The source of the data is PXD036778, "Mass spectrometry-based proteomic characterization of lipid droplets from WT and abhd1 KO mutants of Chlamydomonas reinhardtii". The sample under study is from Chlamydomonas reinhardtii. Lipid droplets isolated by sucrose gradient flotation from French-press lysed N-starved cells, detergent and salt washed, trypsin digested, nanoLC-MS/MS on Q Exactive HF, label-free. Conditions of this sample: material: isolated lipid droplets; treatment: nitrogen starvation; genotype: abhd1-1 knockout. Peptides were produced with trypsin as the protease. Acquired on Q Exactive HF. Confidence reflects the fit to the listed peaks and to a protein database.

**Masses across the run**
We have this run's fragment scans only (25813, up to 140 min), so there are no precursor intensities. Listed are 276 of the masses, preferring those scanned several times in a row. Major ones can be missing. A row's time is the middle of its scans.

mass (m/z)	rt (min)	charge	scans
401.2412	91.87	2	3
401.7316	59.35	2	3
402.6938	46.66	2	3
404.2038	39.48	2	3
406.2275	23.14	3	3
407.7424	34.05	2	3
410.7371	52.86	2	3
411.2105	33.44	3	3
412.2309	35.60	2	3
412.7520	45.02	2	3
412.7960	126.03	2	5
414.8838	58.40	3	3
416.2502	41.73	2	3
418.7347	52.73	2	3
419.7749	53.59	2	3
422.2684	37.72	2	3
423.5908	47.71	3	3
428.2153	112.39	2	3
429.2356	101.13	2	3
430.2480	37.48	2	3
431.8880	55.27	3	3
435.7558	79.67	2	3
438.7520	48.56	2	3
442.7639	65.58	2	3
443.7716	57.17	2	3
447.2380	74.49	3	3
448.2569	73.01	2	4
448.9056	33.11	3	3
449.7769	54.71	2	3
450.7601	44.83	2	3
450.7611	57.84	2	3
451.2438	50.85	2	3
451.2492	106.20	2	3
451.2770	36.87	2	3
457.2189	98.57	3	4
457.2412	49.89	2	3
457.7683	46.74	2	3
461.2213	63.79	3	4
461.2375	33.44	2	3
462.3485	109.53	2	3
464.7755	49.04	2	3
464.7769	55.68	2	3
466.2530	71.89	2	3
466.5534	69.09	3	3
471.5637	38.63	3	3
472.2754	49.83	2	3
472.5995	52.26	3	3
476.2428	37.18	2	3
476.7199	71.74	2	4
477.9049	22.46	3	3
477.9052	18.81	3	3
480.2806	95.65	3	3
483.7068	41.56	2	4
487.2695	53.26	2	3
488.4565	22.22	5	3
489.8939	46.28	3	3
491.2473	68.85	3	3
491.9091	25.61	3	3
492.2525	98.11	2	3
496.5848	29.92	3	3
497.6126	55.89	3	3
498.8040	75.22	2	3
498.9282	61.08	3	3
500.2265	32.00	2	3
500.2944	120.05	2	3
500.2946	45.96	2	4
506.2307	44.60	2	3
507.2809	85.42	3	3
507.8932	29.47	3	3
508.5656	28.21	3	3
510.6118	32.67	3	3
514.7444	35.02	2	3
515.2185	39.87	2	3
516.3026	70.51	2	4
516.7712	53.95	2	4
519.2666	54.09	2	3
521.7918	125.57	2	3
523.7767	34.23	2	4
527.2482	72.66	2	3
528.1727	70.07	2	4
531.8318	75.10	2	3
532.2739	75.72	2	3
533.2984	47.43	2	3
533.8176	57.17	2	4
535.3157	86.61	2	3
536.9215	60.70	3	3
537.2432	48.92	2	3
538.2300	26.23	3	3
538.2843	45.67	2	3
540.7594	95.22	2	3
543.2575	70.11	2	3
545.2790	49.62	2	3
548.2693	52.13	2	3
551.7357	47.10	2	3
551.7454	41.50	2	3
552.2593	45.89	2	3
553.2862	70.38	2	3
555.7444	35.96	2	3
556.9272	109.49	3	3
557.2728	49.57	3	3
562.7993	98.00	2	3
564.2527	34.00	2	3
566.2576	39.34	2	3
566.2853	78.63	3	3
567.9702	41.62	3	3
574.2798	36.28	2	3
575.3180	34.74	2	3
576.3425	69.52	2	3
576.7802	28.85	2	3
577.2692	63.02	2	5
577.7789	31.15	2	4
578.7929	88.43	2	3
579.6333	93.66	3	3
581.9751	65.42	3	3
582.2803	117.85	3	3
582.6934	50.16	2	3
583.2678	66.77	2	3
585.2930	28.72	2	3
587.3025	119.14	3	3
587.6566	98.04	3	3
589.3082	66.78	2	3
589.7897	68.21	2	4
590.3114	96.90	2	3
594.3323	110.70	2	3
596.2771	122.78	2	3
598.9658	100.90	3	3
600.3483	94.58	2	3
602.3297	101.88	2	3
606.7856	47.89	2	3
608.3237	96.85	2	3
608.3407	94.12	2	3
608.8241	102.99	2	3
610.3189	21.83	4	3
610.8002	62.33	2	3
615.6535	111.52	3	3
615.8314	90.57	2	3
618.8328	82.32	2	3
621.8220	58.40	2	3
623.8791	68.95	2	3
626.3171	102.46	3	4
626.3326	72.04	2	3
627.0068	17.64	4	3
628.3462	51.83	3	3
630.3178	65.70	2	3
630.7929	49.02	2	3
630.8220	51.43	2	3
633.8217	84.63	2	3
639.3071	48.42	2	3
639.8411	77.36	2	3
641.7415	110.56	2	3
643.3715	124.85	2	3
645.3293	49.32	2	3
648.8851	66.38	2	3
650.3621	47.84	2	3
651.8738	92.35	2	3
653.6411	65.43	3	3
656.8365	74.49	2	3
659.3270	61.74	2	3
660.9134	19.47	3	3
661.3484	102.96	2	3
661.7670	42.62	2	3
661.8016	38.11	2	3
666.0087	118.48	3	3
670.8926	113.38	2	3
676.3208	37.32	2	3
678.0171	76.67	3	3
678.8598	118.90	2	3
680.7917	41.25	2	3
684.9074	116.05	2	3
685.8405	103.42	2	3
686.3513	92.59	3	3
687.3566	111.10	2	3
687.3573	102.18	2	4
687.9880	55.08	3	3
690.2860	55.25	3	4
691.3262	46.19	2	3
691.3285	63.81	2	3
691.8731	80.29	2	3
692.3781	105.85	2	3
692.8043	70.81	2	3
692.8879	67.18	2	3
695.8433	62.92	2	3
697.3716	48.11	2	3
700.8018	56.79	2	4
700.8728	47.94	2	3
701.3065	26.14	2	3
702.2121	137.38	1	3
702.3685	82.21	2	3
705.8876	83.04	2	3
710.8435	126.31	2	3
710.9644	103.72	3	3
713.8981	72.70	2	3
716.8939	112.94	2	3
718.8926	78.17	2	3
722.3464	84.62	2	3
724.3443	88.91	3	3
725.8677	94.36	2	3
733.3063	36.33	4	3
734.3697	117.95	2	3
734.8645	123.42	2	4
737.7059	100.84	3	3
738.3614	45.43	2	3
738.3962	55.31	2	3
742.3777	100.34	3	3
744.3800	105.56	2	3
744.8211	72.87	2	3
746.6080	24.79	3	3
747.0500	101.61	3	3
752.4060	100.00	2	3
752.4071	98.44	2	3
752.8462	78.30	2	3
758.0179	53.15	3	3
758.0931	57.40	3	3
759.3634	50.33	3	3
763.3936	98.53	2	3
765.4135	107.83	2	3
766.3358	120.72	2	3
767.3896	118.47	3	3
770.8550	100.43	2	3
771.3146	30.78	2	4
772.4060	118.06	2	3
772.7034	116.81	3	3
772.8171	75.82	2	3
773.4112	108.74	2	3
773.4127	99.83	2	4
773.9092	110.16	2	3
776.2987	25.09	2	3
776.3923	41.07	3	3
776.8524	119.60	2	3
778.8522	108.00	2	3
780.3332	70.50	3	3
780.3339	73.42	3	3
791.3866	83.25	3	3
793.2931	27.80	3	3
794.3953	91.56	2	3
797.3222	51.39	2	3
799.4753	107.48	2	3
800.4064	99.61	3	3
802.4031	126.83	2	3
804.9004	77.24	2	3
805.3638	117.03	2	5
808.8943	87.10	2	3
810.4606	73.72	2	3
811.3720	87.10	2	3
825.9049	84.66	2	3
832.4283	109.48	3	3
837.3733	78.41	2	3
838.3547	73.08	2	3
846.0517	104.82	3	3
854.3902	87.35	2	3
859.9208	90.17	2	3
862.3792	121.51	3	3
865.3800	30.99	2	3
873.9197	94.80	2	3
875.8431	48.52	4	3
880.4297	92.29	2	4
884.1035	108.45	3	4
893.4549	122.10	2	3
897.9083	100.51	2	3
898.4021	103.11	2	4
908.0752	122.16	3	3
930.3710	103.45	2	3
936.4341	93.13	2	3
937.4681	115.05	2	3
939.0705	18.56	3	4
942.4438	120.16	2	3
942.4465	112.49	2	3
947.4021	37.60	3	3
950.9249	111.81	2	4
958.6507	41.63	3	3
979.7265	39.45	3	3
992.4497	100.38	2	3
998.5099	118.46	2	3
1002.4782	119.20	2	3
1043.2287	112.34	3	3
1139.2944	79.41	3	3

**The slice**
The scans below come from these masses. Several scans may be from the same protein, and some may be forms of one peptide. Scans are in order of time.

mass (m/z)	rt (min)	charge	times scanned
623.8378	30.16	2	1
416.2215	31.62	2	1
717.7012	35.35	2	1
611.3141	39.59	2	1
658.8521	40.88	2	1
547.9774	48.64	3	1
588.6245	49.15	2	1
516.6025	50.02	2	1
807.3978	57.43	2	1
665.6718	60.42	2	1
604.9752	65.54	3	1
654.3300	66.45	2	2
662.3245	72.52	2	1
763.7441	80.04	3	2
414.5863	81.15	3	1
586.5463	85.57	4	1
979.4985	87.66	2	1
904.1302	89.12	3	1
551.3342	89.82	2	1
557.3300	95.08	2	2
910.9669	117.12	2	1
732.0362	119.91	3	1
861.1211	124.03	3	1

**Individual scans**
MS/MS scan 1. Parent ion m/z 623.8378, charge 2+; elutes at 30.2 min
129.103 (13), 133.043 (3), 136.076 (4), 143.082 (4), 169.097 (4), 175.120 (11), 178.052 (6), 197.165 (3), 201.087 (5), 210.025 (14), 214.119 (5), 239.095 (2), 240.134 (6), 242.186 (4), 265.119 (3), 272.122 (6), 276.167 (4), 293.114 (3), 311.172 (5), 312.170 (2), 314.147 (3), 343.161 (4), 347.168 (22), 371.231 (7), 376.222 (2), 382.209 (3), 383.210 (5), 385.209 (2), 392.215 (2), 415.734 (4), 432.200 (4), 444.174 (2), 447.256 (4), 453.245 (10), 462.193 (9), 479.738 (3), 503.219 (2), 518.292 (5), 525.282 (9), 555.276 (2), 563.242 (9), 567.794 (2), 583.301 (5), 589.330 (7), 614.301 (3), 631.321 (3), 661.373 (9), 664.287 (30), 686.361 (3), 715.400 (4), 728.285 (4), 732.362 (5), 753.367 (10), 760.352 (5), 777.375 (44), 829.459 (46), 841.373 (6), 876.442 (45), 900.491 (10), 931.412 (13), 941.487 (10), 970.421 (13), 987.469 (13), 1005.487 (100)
What each peak is:
175.120  y1
242.186  b2
347.168  y3
371.231  b3
462.193  y4
563.242  y5
664.287  y6
760.352  y7-NH3
777.375  y7
876.442  y8
900.491  b8
987.469  y9-H2O
1005.487  y9
Assignment: LKEVLTTN[Deamidated]GDR, 99%
Source protein: ADP-ribosylglycohydrolase (CHLRE_11g477950v5, A0A2K3D8I0)

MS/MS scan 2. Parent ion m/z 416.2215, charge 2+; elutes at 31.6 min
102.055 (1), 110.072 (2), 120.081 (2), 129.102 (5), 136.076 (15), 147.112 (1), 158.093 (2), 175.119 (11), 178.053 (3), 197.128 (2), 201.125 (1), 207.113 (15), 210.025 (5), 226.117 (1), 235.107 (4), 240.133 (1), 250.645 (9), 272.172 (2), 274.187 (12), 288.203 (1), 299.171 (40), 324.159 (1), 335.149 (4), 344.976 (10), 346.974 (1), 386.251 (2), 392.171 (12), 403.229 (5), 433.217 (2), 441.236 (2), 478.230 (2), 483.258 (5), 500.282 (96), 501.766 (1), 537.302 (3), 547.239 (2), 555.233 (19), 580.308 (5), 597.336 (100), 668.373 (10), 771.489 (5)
What each peak is:
102.055  Imm-E
136.076  Imm-Y
158.093  y1-NH3
175.119  y1
207.113  a2
235.107  b2
250.645  y4++
274.187  y2
299.171  y5++
403.229  y3
483.258  y4-NH3
500.282  y4
580.308  y5-NH3
597.336  y5
668.373  y6
Assignment: YAPPEVR, 99%
Source protein: Uncharacterized protein (CHLRE_09g412850v5, A0A2K3DFR9)

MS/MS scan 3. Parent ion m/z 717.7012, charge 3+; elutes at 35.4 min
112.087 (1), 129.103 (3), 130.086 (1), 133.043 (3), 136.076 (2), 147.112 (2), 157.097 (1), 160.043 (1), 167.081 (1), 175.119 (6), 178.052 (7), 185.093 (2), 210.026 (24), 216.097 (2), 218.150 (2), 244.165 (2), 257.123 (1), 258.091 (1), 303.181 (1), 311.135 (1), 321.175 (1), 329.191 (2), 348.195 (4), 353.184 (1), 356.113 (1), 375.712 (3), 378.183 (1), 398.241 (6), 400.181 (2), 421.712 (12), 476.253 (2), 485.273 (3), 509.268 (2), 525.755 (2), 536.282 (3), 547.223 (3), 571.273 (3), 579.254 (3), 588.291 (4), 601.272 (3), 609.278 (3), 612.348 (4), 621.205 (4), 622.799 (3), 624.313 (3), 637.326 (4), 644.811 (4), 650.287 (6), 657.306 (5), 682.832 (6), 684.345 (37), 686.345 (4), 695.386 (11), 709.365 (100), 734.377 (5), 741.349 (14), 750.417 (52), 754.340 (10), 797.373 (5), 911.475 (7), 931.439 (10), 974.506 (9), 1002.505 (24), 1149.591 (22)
What each peak is:
112.087  Imm-R-NH3
129.103  y1-H2O
130.086  y1-NH3
147.112  y1
216.097  internal GSA
244.165  y2
348.195  b7-H2O++
353.184  internal SAPP
375.712  y8++
398.241  y4
400.181  internal PSGSA
421.712  b8-H2O++
485.273  y5
612.348  b6
637.326  y15-H2O++
657.306  b14-NH3++
695.386  b7-H2O
750.417  y8
974.506  a10
1002.505  b10
1149.591  y13
Assignment: RLEAAATM[Oxidation]AAPSGSAPPASPGPK, 90%
Source protein: N-acetyltransferase domain-containing protein (CHLRE_09g395917v5, A0A2K3DEL5)

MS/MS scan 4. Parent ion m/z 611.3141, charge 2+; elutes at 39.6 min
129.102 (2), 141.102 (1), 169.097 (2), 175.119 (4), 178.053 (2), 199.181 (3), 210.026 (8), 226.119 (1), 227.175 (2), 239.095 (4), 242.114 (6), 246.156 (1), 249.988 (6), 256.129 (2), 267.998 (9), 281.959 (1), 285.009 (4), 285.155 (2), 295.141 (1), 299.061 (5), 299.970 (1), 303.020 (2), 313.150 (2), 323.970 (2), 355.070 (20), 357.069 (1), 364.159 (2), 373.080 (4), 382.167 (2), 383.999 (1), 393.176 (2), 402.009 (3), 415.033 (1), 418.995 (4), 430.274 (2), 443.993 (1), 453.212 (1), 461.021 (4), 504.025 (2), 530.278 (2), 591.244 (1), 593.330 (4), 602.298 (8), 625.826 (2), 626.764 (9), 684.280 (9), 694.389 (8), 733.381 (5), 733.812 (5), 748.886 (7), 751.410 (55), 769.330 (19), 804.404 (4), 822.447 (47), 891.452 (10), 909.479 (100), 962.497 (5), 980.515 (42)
What each peak is:
141.102  internal PA-CO
169.097  internal PA
175.119  y1
226.119  internal GPA
242.114  b3
246.156  y2
256.129  internal PAS
285.155  a4
295.141  b4-H2O
313.150  b4
393.176  internal AGTY
430.274  y4
453.212  b6-H2O
530.278  y11-H2O++
694.389  y6
751.410  y7
822.447  y8
909.479  y9
962.497  y10-H2O
980.515  y10
Assignment: SGPASAGTYAIAR, 99%
Source protein: Uncharacterized protein (CHLRE_09g412850v5, A0A2K3DFR9)

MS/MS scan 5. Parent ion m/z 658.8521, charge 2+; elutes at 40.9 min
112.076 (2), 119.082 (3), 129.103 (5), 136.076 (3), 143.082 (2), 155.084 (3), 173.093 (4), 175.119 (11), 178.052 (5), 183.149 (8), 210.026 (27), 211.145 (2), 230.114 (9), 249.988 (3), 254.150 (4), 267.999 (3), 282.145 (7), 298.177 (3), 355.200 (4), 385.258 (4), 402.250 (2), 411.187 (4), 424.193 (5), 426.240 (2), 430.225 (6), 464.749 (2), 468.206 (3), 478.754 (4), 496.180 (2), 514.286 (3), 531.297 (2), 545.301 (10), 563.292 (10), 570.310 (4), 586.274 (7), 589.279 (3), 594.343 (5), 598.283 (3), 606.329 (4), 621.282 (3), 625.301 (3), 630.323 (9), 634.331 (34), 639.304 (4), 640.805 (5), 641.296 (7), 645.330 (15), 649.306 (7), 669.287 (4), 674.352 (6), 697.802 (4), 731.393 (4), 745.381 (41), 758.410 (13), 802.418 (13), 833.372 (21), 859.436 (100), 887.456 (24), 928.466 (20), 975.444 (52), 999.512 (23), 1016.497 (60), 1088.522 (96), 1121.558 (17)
What each peak is: no ion series assigned
Assignment: unknown

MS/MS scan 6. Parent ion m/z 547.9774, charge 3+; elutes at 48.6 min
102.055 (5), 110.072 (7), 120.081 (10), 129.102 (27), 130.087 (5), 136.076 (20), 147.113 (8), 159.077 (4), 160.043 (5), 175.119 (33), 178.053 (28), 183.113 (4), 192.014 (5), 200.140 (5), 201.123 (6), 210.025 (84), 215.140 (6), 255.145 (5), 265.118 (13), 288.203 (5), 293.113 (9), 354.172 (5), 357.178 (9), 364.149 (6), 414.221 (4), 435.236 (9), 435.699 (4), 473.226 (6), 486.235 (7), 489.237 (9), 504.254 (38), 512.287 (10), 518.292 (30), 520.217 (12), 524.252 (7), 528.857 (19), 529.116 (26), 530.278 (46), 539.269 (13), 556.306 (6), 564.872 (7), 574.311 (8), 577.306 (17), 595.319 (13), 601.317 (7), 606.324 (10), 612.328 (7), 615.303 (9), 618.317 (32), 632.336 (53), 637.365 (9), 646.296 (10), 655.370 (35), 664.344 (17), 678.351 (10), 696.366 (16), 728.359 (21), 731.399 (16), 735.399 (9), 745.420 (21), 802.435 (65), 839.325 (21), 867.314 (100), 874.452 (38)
What each peak is:
102.055  Imm-E
129.102  y1-H2O
130.087  y1-NH3
147.113  y1
183.113  b2-NH3
200.140  b2
357.178  internal LDQ
518.292  y5
556.306  b5
615.303  y6-NH3
632.336  y6
637.365  b6-H2O
655.370  b6
745.420  y7
874.452  y8
Assignment: AKLDQVIELNGGKEK, 99%
Source protein: Uncharacterized protein (CHLRE_01g002500v5, A0A2K3E4T1)

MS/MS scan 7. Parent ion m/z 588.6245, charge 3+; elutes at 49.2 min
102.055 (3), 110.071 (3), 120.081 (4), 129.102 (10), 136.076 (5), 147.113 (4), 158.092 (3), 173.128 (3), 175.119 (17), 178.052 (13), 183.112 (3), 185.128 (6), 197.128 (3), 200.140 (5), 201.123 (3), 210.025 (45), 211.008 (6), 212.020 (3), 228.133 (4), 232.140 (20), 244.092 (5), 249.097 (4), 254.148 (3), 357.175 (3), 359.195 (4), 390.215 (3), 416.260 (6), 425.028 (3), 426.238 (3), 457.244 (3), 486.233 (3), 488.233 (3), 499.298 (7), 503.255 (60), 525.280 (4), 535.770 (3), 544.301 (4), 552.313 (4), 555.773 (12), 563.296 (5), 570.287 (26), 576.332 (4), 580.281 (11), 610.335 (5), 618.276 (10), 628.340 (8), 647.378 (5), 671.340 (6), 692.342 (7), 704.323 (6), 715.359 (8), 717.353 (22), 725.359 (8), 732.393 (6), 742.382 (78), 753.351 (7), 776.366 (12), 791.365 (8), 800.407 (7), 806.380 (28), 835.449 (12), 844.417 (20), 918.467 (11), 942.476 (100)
What each peak is: no ion series assigned
Assignment: no confident match

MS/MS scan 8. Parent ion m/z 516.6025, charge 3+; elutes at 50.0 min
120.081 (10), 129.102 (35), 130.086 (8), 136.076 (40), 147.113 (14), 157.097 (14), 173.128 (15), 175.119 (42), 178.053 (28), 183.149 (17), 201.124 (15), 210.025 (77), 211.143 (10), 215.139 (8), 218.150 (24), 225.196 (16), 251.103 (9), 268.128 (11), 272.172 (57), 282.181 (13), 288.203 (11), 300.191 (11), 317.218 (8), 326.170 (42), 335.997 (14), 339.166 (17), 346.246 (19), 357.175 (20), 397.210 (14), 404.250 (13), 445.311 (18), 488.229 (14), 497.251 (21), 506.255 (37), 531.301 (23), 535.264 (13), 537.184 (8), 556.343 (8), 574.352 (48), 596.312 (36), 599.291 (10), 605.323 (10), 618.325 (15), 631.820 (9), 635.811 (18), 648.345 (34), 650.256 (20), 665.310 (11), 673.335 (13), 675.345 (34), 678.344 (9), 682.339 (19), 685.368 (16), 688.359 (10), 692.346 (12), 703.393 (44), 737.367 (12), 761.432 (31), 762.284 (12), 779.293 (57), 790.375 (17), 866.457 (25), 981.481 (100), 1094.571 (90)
What each peak is:
129.102  y1-H2O
130.086  y1-NH3
136.076  Imm-Y
147.113  y1
157.097  a2
201.124  y2-NH3
218.150  y2
268.128  b3-H2O
282.181  internal APL
326.170  internal PLD
339.166  b4-H2O
346.246  y3
357.175  b4
445.311  y4
556.343  y5-H2O
574.352  y5
596.312  y10++
682.339  b7
692.346  b13-H2O++
703.393  y6
866.457  y7
981.481  y8
1094.571  y9
Assignment: SPTAPLDYEEVKAK, 99%
Source protein: formate C-acetyltransferase (CHLRE_01g044800v5, A0A2K3E7P1)

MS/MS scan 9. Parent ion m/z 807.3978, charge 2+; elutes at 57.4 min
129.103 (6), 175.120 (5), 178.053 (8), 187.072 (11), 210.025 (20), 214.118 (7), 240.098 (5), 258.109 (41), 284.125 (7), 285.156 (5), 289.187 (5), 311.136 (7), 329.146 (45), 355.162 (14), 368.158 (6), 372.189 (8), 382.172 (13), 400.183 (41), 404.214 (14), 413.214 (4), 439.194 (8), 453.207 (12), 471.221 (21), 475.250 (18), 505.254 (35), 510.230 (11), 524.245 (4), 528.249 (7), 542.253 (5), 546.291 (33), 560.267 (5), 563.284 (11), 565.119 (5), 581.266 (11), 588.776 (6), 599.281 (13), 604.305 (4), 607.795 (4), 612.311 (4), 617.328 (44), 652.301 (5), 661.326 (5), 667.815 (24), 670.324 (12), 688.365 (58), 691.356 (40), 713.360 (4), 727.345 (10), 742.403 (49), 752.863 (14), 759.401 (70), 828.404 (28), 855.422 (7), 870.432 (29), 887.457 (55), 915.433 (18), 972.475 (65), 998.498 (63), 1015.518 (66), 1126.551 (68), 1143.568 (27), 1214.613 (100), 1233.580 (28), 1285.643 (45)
What each peak is:
129.103  y1-H2O
187.072  b2
214.118  internal AAA
240.098  b3-H2O
258.109  b3
285.156  internal AAAA
289.187  y3
311.136  b4-H2O
329.146  b4
372.189  a5
382.172  b5-H2O
400.183  b5
404.214  y4
453.207  b6-H2O
471.221  b6
475.250  y5
546.291  y6
563.284  y12-H2O++
581.266  b7-H2O
599.281  b7
617.328  y7
688.365  y8
727.345  b8
759.401  y9
870.432  y10-NH3
887.457  y10
998.498  y11-NH3
1015.518  y11
1126.551  y12-NH3
1143.568  y12
1214.613  y13
1285.643  y14
Assignment: DAAAAAQQQAAAAADAAK, 99%
Source protein: ADP-ribosylglycohydrolase (CHLRE_11g477950v5, A0A2K3D8I0)

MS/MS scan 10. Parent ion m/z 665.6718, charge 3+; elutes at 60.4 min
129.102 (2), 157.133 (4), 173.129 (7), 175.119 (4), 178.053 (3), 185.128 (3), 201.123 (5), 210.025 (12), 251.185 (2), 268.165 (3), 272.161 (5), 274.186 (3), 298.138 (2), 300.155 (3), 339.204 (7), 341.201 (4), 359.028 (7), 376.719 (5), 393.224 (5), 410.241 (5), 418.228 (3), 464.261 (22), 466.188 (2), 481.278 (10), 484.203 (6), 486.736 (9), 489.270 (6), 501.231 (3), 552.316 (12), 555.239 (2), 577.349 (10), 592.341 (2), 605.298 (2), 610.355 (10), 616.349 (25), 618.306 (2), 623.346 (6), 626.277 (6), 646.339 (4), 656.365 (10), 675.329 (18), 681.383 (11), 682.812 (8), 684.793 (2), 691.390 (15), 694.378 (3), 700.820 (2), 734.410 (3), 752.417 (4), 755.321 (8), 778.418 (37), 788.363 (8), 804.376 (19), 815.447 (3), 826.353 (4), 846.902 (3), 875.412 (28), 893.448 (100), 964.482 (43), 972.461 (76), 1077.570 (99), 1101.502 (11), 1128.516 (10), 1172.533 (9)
What each peak is:
129.102  y1-H2O
173.129  a2
201.123  b2
268.165  internal APV
272.161  b3
298.138  internal AEP
339.204  internal VAAP
410.241  internal PVAAA
418.228  y4
481.278  internal PVAAAA
484.203  internal PAEGE
486.736  y10++
489.270  y5
555.239  internal PAEGEA
592.341  b7-H2O
610.355  b7
618.306  y6
675.329  y7
681.383  b8
734.410  b9-H2O
752.417  b9
804.376  y8
875.412  y9
972.461  y10
1101.502  y11
1172.533  y12
Assignment: TVAAPVAAAAAEPAEGEAAEAK, 99%
Source protein: Arf-GAP domain-containing protein (CHLRE_17g715350v5, A0A2K3CPX5)

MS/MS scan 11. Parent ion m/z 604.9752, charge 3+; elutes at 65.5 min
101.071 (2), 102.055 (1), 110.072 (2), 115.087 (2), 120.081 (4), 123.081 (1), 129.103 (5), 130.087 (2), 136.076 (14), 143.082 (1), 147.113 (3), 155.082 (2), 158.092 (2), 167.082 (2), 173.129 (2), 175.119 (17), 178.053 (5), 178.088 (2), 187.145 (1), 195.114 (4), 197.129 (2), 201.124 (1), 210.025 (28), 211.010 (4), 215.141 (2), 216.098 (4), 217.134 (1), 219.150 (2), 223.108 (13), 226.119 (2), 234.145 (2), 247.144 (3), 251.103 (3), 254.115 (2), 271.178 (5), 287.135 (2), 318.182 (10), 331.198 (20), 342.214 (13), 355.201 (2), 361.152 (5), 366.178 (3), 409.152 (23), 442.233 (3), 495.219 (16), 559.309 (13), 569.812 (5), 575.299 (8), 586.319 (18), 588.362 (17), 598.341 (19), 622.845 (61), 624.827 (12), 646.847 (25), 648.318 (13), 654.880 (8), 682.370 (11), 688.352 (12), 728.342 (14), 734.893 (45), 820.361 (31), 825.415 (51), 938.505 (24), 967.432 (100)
What each peak is:
101.071  Imm-Q
102.055  Imm-E
110.072  Imm-H
129.103  y1-H2O
130.087  y1-NH3
136.076  Imm-Y
147.113  y1
223.108  a2
226.119  internal AGP
234.145  y2
251.103  b2
287.135  internal SQA
331.198  y3
355.201  internal GPSL
361.152  b3-H2O
366.178  internal HEV
442.233  y4-H2O
495.219  internal HEVE
559.309  y5
569.812  y10++
646.847  y12++
682.370  y13++
688.352  y6
825.415  y7
938.505  y8
Assignment: YSQAAGPSLIHEVEPSK, 99%
Source protein: Uncharacterized protein (CHLRE_01g002500v5, A0A2K3E4T1)

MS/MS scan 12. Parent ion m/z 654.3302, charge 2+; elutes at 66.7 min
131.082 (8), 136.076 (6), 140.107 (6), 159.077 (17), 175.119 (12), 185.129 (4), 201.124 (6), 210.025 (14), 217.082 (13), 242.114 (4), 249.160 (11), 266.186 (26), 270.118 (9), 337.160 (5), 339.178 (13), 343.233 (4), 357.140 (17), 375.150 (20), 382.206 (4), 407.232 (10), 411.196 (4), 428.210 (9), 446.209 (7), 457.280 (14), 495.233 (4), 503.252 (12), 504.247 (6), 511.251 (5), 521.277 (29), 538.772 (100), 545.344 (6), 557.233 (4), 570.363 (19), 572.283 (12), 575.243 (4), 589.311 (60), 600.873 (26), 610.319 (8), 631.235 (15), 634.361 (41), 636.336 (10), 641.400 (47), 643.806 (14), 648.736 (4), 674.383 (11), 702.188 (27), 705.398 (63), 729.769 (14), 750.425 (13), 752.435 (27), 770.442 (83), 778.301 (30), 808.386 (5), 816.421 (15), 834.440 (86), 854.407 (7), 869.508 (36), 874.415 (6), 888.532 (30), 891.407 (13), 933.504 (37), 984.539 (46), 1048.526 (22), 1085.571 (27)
What each peak is:
131.082  a2
159.077  b2
242.114  b3-H2O
343.233  y3-CH4SO
357.140  b4-H2O
375.150  b4
407.232  y3
446.209  internal ALNM[Oxidation]
457.280  y4-CH4SO
504.247  y4-NH3
521.277  y4
570.363  y5-CH4SO
634.361  y5
641.400  y6-CH4SO
705.398  y6
770.442  y7-CH4SO
816.421  y7-H2O
834.440  y7
869.508  y8-CH4SO
933.504  y8
984.539  y9-CH4SO
1048.526  y9
Assignment: SATDVEALNM[Oxidation]LK, 99%
Source protein: NADH dehydrogenase subunit 4L (CHLRE_09g402552v5, Q84K56)

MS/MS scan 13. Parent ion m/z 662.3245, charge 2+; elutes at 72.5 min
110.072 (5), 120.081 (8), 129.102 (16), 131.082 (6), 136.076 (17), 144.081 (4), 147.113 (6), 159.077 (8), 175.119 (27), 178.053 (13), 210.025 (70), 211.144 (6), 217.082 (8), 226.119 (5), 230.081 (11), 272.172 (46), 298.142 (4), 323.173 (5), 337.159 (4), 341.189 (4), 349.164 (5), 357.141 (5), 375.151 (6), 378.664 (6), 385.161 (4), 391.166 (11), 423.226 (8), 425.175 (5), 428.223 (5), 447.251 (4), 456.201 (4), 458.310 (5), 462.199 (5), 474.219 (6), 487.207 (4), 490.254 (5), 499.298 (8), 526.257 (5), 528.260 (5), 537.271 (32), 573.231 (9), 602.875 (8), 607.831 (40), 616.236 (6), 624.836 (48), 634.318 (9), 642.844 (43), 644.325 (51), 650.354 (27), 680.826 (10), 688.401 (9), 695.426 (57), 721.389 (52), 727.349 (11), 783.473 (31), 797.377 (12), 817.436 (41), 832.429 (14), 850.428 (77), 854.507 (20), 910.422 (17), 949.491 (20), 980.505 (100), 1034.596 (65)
Compared with scan 12, this peptide measures about 15.99 Da heavier. The peaks in common include that scan's b2 and b4. Moved by the same mass: that scan's y3 to 423.226, y4 to 537.271, y5 to 650.354, y6 to 721.389, y7 to 850.428.
What each peak is:
129.102  y1-H2O
131.082  a2
147.113  y1
159.077  b2
357.141  b4-H2O
375.151  b4
391.166  internal LNM[Dioxidation]
423.226  y3
456.201  b5-H2O
462.199  internal ALNM[Dioxidation]
474.219  b5
537.271  y4
650.354  y5
721.389  y6
832.429  y7-H2O
850.428  y7
949.491  y8
Assignment: SATDVEALNM[Dioxidation]LK, 90%
Source protein: NADH dehydrogenase subunit 4L (CHLRE_09g402552v5, Q84K56)

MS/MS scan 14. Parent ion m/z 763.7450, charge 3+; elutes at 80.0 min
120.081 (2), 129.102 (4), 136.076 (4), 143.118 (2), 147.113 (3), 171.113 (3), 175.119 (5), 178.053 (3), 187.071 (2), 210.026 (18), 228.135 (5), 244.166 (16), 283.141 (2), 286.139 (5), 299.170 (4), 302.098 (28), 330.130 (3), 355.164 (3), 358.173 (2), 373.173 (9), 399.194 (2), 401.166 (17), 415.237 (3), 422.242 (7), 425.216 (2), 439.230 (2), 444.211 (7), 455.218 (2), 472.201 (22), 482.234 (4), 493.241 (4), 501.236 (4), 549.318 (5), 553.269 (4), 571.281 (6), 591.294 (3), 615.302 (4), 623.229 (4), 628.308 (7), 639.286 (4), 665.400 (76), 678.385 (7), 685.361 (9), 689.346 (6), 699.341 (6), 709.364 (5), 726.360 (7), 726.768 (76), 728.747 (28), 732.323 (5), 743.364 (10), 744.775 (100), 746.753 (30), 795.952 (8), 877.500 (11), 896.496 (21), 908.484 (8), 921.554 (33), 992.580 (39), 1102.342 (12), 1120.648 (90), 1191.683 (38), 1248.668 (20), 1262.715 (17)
What each peak is:
129.102  y1-H2O
143.118  internal VA-CO
147.113  y1
171.113  internal VA
187.071  b2
228.135  internal VQ
244.166  y2
286.139  internal DVA
299.170  internal AVQ
302.098  b3
330.130  internal DDV
373.173  a4
401.166  b4
422.242  internal PPAGV
444.211  a5
472.201  b5
553.269  b6-H2O
665.400  y7
795.952  y19++
921.554  y10
992.580  y11
1120.648  y13
1191.683  y14
1262.715  y15
Assignment: ADDVAVQVGATAAGAAGAKPPAGVPK, 99%
Source protein: ADP-ribosylglycohydrolase (CHLRE_11g477950v5, A0A2K3D8I0)

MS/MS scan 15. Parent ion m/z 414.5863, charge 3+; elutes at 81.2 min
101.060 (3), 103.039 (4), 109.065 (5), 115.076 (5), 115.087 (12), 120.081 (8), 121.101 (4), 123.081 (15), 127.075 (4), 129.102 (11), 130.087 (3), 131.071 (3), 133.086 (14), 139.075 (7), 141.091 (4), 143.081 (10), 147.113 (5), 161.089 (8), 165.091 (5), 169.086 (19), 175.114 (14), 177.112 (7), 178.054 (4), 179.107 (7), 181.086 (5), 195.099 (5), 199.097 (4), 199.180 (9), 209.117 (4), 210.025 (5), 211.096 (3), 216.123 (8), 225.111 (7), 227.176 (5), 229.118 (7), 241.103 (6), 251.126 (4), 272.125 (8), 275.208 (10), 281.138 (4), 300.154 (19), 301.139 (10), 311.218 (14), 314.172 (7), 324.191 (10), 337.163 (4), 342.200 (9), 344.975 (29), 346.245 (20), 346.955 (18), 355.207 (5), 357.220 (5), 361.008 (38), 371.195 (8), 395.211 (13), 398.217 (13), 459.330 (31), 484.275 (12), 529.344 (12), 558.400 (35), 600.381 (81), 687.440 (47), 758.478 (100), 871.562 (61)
What each peak is:
115.087  a2
129.102  y1-H2O
130.087  y1-NH3
143.081  b2
147.113  y1
229.118  internal EV
272.125  b3
275.208  y2
300.154  internal AEV
314.172  internal LAE
324.191  internal EVL-H2O
342.200  internal EVL
346.245  y3
371.195  b4
459.330  y4
484.275  b5
558.400  y5
687.440  y6
758.478  y7
871.562  y8
Assignment: AAEVLAEVLAKK, 99%
Source protein: ADP-ribosylglycohydrolase (CHLRE_11g477950v5, A0A2K3D8I0)

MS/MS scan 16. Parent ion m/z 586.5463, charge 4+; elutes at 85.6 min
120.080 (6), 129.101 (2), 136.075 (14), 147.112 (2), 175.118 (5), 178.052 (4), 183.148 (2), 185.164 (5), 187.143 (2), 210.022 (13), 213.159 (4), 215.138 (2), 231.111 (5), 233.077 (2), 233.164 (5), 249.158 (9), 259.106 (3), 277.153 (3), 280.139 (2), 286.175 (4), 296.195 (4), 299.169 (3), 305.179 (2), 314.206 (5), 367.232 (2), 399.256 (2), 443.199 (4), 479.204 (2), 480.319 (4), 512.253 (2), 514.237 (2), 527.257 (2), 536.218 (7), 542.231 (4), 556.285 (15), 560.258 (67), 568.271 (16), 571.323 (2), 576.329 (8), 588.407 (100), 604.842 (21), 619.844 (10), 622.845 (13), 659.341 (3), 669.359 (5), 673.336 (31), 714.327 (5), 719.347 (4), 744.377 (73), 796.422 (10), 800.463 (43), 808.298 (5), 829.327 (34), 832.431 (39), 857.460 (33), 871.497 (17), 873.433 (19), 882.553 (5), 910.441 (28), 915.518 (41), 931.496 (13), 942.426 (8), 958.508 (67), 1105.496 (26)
What each peak is:
129.101  y1-H2O
136.075  Imm-Y
147.112  y1
249.158  a2
277.153  b2
305.179  y3
556.285  b5
571.323  y10++
619.844  y11++
669.359  y6
719.347  b6
832.431  y7
931.496  y8
1105.496  b10
Assignment: YLAAHYAAEDPPLVYINHSAK, 90%
Source protein: ADP-ribosylglycohydrolase (CHLRE_11g477950v5, A0A2K3D8I0)

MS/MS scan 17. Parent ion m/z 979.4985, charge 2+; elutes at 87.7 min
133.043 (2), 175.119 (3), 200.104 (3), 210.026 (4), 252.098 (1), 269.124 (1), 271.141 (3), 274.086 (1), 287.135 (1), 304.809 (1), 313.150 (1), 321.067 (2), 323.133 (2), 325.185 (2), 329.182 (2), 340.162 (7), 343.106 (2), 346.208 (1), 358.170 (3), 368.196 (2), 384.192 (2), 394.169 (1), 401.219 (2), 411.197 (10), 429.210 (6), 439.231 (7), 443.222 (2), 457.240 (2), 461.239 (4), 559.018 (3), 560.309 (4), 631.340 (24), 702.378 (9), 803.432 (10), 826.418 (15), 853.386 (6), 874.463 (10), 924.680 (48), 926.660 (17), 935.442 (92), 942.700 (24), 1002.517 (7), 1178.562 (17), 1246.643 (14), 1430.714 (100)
What each peak is:
200.104  b3
271.141  b4
329.182  y3-NH3
340.162  b5-H2O
346.208  y3
358.170  b5
411.197  b6-H2O
429.210  b6
443.222  y4-H2O
461.239  y4
560.309  y5
631.340  y6
702.378  y7
803.432  y8
874.463  y9
1002.517  y10
1430.714  y15
Assignment: GAAASAVGQATAQATAAVDQAK, 99%
Source protein: ADP-ribosylglycohydrolase (CHLRE_11g477950v5, A0A2K3D8I0)

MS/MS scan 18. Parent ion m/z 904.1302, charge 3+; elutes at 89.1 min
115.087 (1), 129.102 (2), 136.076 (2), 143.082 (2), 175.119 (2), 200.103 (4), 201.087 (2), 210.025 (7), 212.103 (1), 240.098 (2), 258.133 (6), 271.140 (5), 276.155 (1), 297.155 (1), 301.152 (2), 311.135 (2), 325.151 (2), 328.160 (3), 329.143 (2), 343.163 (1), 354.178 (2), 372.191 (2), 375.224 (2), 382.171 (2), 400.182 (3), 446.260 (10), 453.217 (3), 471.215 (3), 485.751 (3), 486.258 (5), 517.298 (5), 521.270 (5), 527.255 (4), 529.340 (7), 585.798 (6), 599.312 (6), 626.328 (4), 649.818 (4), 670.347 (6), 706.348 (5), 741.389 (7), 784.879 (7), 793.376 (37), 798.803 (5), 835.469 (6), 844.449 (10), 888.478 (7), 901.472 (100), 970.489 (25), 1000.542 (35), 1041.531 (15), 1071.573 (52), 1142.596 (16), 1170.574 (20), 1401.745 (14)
What each peak is:
115.087  a2
129.102  y1-H2O
143.082  b2
200.103  internal AQ
201.087  internal AE
271.140  internal AQA
276.155  y2
301.152  internal AASA
311.135  internal EAQ-H2O
325.151  b4-H2O
328.160  internal QAQ
329.143  internal EAQ
343.163  b4
375.224  y3
400.182  internal AEAQ
446.260  y4
453.217  b5-H2O
471.215  b5
485.751  b11++
517.298  y5
521.270  b12++
585.798  b13++
599.312  b6
649.818  b14++
670.347  b7
741.389  b8
784.879  b17++
844.449  y8
901.472  y9
970.489  b11
1000.542  y10
1041.531  b12
1071.573  y11
1142.596  y12
1170.574  b13
Assignment: AAEAQKAASAAAEQAQAAAVGAQQAAVEK, 99%
Source protein: ADP-ribosylglycohydrolase (CHLRE_11g477950v5, A0A2K3D8I0)

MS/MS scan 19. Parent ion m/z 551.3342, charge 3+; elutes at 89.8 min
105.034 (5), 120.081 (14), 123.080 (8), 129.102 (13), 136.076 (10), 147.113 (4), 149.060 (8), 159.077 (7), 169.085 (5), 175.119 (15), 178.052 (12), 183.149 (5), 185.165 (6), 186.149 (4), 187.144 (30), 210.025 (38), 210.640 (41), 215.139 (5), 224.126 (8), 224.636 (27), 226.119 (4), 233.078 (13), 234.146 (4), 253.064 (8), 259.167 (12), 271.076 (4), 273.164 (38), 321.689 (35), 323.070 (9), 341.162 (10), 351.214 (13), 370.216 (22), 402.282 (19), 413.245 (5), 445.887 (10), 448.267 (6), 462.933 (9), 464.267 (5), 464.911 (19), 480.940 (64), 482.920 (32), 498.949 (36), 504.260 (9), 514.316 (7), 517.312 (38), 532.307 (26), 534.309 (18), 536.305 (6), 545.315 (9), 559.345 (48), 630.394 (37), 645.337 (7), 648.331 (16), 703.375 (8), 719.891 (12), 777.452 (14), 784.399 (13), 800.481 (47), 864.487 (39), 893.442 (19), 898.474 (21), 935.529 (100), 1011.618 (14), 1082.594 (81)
What each peak is:
129.102  y1-H2O
147.113  y1
224.636  b4++
273.164  b5++
321.689  b6++
351.214  b3
370.216  b7++
448.267  b4
545.315  b5
559.345  y5
800.481  y8
Assignment: PRPPPPPLAGLPTITK, 99%
Source protein: Uncharacterized protein (CHLRE_09g412850v5, A0A2K3DFR9)

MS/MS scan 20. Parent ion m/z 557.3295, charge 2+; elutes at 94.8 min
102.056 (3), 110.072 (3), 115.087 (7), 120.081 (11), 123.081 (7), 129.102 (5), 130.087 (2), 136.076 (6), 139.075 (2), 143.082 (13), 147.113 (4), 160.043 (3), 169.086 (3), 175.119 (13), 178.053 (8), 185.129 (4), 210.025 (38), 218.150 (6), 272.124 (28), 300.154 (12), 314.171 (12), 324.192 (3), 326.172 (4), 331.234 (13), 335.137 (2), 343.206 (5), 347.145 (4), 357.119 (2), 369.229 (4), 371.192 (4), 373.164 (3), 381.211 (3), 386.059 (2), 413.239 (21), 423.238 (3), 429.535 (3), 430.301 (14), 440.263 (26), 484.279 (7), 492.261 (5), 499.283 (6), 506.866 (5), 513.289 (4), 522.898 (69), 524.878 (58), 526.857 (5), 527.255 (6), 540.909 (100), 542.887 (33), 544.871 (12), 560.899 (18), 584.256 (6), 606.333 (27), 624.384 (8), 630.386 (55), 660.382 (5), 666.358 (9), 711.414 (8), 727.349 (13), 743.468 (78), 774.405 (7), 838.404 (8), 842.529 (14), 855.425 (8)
Relative to scan 15, this peptide measures about 128.09 Da lighter. Shared peaks include scan 15's b2, b3, b4, b5 and y1. Shifted by that mass: that scan's y3 to 218.150 (y2 here), y4 to 331.234 (y3 here), y5 to 430.301 (y4 here), y7 to 630.386 (y6 here), y8 to 743.468 (y7 here).
What each peak is:
102.056  Imm-E
115.087  a2
129.102  y1-H2O
130.087  y1-NH3
143.082  b2
147.113  y1
218.150  y2
272.124  b3
300.154  internal AEV
314.171  internal LAE
331.234  y3
371.192  b4
413.239  internal AEVL
430.301  y4
484.279  b5
630.386  y6
743.468  y7
842.529  y8
Assignment: AAEVLAEVLAK, 99%
Source protein: ADP-ribosylglycohydrolase (CHLRE_11g477950v5, A0A2K3D8I0)

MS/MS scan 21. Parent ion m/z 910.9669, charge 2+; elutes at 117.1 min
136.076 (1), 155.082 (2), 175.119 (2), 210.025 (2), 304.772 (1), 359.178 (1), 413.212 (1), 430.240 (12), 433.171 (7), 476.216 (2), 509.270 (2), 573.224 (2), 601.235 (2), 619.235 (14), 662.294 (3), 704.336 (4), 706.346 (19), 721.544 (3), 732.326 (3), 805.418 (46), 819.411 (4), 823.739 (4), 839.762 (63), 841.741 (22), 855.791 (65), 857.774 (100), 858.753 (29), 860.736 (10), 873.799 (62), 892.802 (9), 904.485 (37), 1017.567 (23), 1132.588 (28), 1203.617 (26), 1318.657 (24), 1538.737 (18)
What each peak is:
136.076  Imm-Y
175.119  y1
413.212  y4-NH3
430.240  y4
433.171  internal PGYD
619.235  internal PGYDAD
706.346  y6
805.418  y7
904.485  y8
1017.567  y9
1132.588  y10
1203.617  y11
1318.657  y12
1538.737  y14
Assignment: IAPGYDADLVVFEPASR selected as M+1, 99%
Source protein: allantoinase (CHLRE_13g592050v5, A8IWA3)

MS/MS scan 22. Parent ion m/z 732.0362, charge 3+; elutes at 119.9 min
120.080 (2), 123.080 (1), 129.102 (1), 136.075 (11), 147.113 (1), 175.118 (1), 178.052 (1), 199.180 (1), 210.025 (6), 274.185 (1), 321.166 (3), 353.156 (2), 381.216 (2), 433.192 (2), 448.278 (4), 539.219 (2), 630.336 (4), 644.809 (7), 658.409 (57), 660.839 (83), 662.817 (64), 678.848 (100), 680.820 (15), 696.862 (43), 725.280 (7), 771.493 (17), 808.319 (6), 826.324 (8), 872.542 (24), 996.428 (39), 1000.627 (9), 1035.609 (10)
What each peak is:
129.102  y1-H2O
136.075  Imm-Y
147.113  y1
353.156  b3
448.278  y4
539.219  b5
658.409  y6
725.280  b7
771.493  y7
808.319  b8-H2O
826.324  b8
872.542  y8
996.428  b10
1035.609  y9
Assignment: TNHADADTLGYYTLPLSTLK, 99%
Source protein: Phosphoinositide phospholipase C (plc, I6PEB9)

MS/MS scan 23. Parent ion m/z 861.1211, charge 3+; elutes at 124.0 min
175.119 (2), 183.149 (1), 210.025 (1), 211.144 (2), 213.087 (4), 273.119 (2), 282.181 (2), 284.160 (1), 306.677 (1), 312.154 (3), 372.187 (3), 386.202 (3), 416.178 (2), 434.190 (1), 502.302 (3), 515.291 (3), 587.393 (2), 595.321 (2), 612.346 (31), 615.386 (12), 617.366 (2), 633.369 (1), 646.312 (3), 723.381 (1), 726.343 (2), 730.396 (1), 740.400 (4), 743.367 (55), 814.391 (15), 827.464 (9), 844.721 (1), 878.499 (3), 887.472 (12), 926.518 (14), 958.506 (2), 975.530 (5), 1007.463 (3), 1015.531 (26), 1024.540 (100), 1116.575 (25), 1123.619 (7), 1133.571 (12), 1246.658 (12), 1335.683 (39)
What each peak is:
175.119  y1
183.149  internal PL-CO
211.144  internal PL
213.087  internal PD
273.119  y2-NH3
282.181  internal PLA
312.154  internal PDV
372.187  y7++
416.178  b5-H2O
434.190  b5
502.302  internal PPPPL
615.386  internal PPPPLL
646.312  y6
726.343  y7-NH3
743.367  y7
814.391  y8
878.499  y17++
975.530  y19++
1024.540  y10
1123.619  y11
1133.571  b12
1246.658  b13
1335.683  y13
Assignment: SSSTAPTPPPPLLPDVPLAPGTTPDR, 90%
Source protein: Uncharacterized protein (CHLRE_09g412850v5, A0A2K3DFR9)

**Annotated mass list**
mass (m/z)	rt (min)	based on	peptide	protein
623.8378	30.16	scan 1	LKEVLTTN[Deamidated]GDR	ADP-ribosylglycohydrolase (A0A2K3D8I0)
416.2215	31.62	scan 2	YAPPEVR	Uncharacterized protein (A0A2K3DFR9)
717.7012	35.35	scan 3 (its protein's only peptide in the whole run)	RLEAAATM[Oxidation]AAPSGSAPPASPGPK	N-acetyltransferase domain-containing protein (A0A2K3DEL5) (rests on one peptide)
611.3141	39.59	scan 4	SGPASAGTYAIAR	Uncharacterized protein (A0A2K3DFR9)
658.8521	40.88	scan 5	unlabelled	-
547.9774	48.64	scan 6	AKLDQVIELNGGKEK	Uncharacterized protein (A0A2K3E4T1)
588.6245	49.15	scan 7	unlabelled	-
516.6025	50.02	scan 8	SPTAPLDYEEVKAK	formate C-acetyltransferase (A0A2K3E7P1)
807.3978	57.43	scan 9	DAAAAAQQQAAAAADAAK	ADP-ribosylglycohydrolase (A0A2K3D8I0)
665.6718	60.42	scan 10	TVAAPVAAAAAEPAEGEAAEAK	Arf-GAP domain-containing protein (A0A2K3CPX5)
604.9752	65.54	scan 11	YSQAAGPSLIHEVEPSK	Uncharacterized protein (A0A2K3E4T1)
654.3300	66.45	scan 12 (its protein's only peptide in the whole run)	SATDVEALNM[Oxidation]LK	NADH dehydrogenase subunit 4L (Q84K56) (rests on one peptide)
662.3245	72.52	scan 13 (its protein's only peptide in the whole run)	SATDVEALNM[Dioxidation]LK	NADH dehydrogenase subunit 4L (Q84K56) (rests on one peptide)
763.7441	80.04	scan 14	ADDVAVQVGATAAGAAGAKPPAGVPK	ADP-ribosylglycohydrolase (A0A2K3D8I0)
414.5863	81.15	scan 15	AAEVLAEVLAKK	ADP-ribosylglycohydrolase (A0A2K3D8I0)
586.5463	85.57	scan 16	YLAAHYAAEDPPLVYINHSAK	ADP-ribosylglycohydrolase (A0A2K3D8I0)
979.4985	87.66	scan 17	GAAASAVGQATAQATAAVDQAK	ADP-ribosylglycohydrolase (A0A2K3D8I0)
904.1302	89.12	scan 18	AAEAQKAASAAAEQAQAAAVGAQQAAVEK	ADP-ribosylglycohydrolase (A0A2K3D8I0)
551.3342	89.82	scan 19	PRPPPPPLAGLPTITK	Uncharacterized protein (A0A2K3DFR9)
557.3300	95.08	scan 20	AAEVLAEVLAK	ADP-ribosylglycohydrolase (A0A2K3D8I0)
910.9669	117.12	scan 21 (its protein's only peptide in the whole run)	IAPGYDADLVVFEPASR selected as M+1	allantoinase (A8IWA3) (rests on one peptide)
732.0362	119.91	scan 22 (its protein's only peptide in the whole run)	TNHADADTLGYYTLPLSTLK	plc (rests on one peptide)
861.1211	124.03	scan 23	SSSTAPTPPPPLLPDVPLAPGTTPDR	Uncharacterized protein (A0A2K3DFR9)

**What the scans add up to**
- Scans 1, 9, 14, 15, 16, 17, 18 and 20: 8 peptides of ADP-ribosylglycohydrolase (CHLRE_11g477950v5, A0A2K3D8I0). These scans cover residues 34-44, 94-114, 222-233, 569-597, 865-904 and 973-998 of its 1011 residues.
- Scans 2, 4, 19 and 23: 4 peptides of Uncharacterized protein (CHLRE_09g412850v5, A0A2K3DFR9). These scans cover residues 116-128, 208-233, 1004-1019 and 1037-1043 of its 1239 residues.
- Scans 6 and 11: 2 peptides of Uncharacterized protein (CHLRE_01g002500v5, A0A2K3E4T1). These scans cover residues 121-135 and 169-185 of its 243 residues.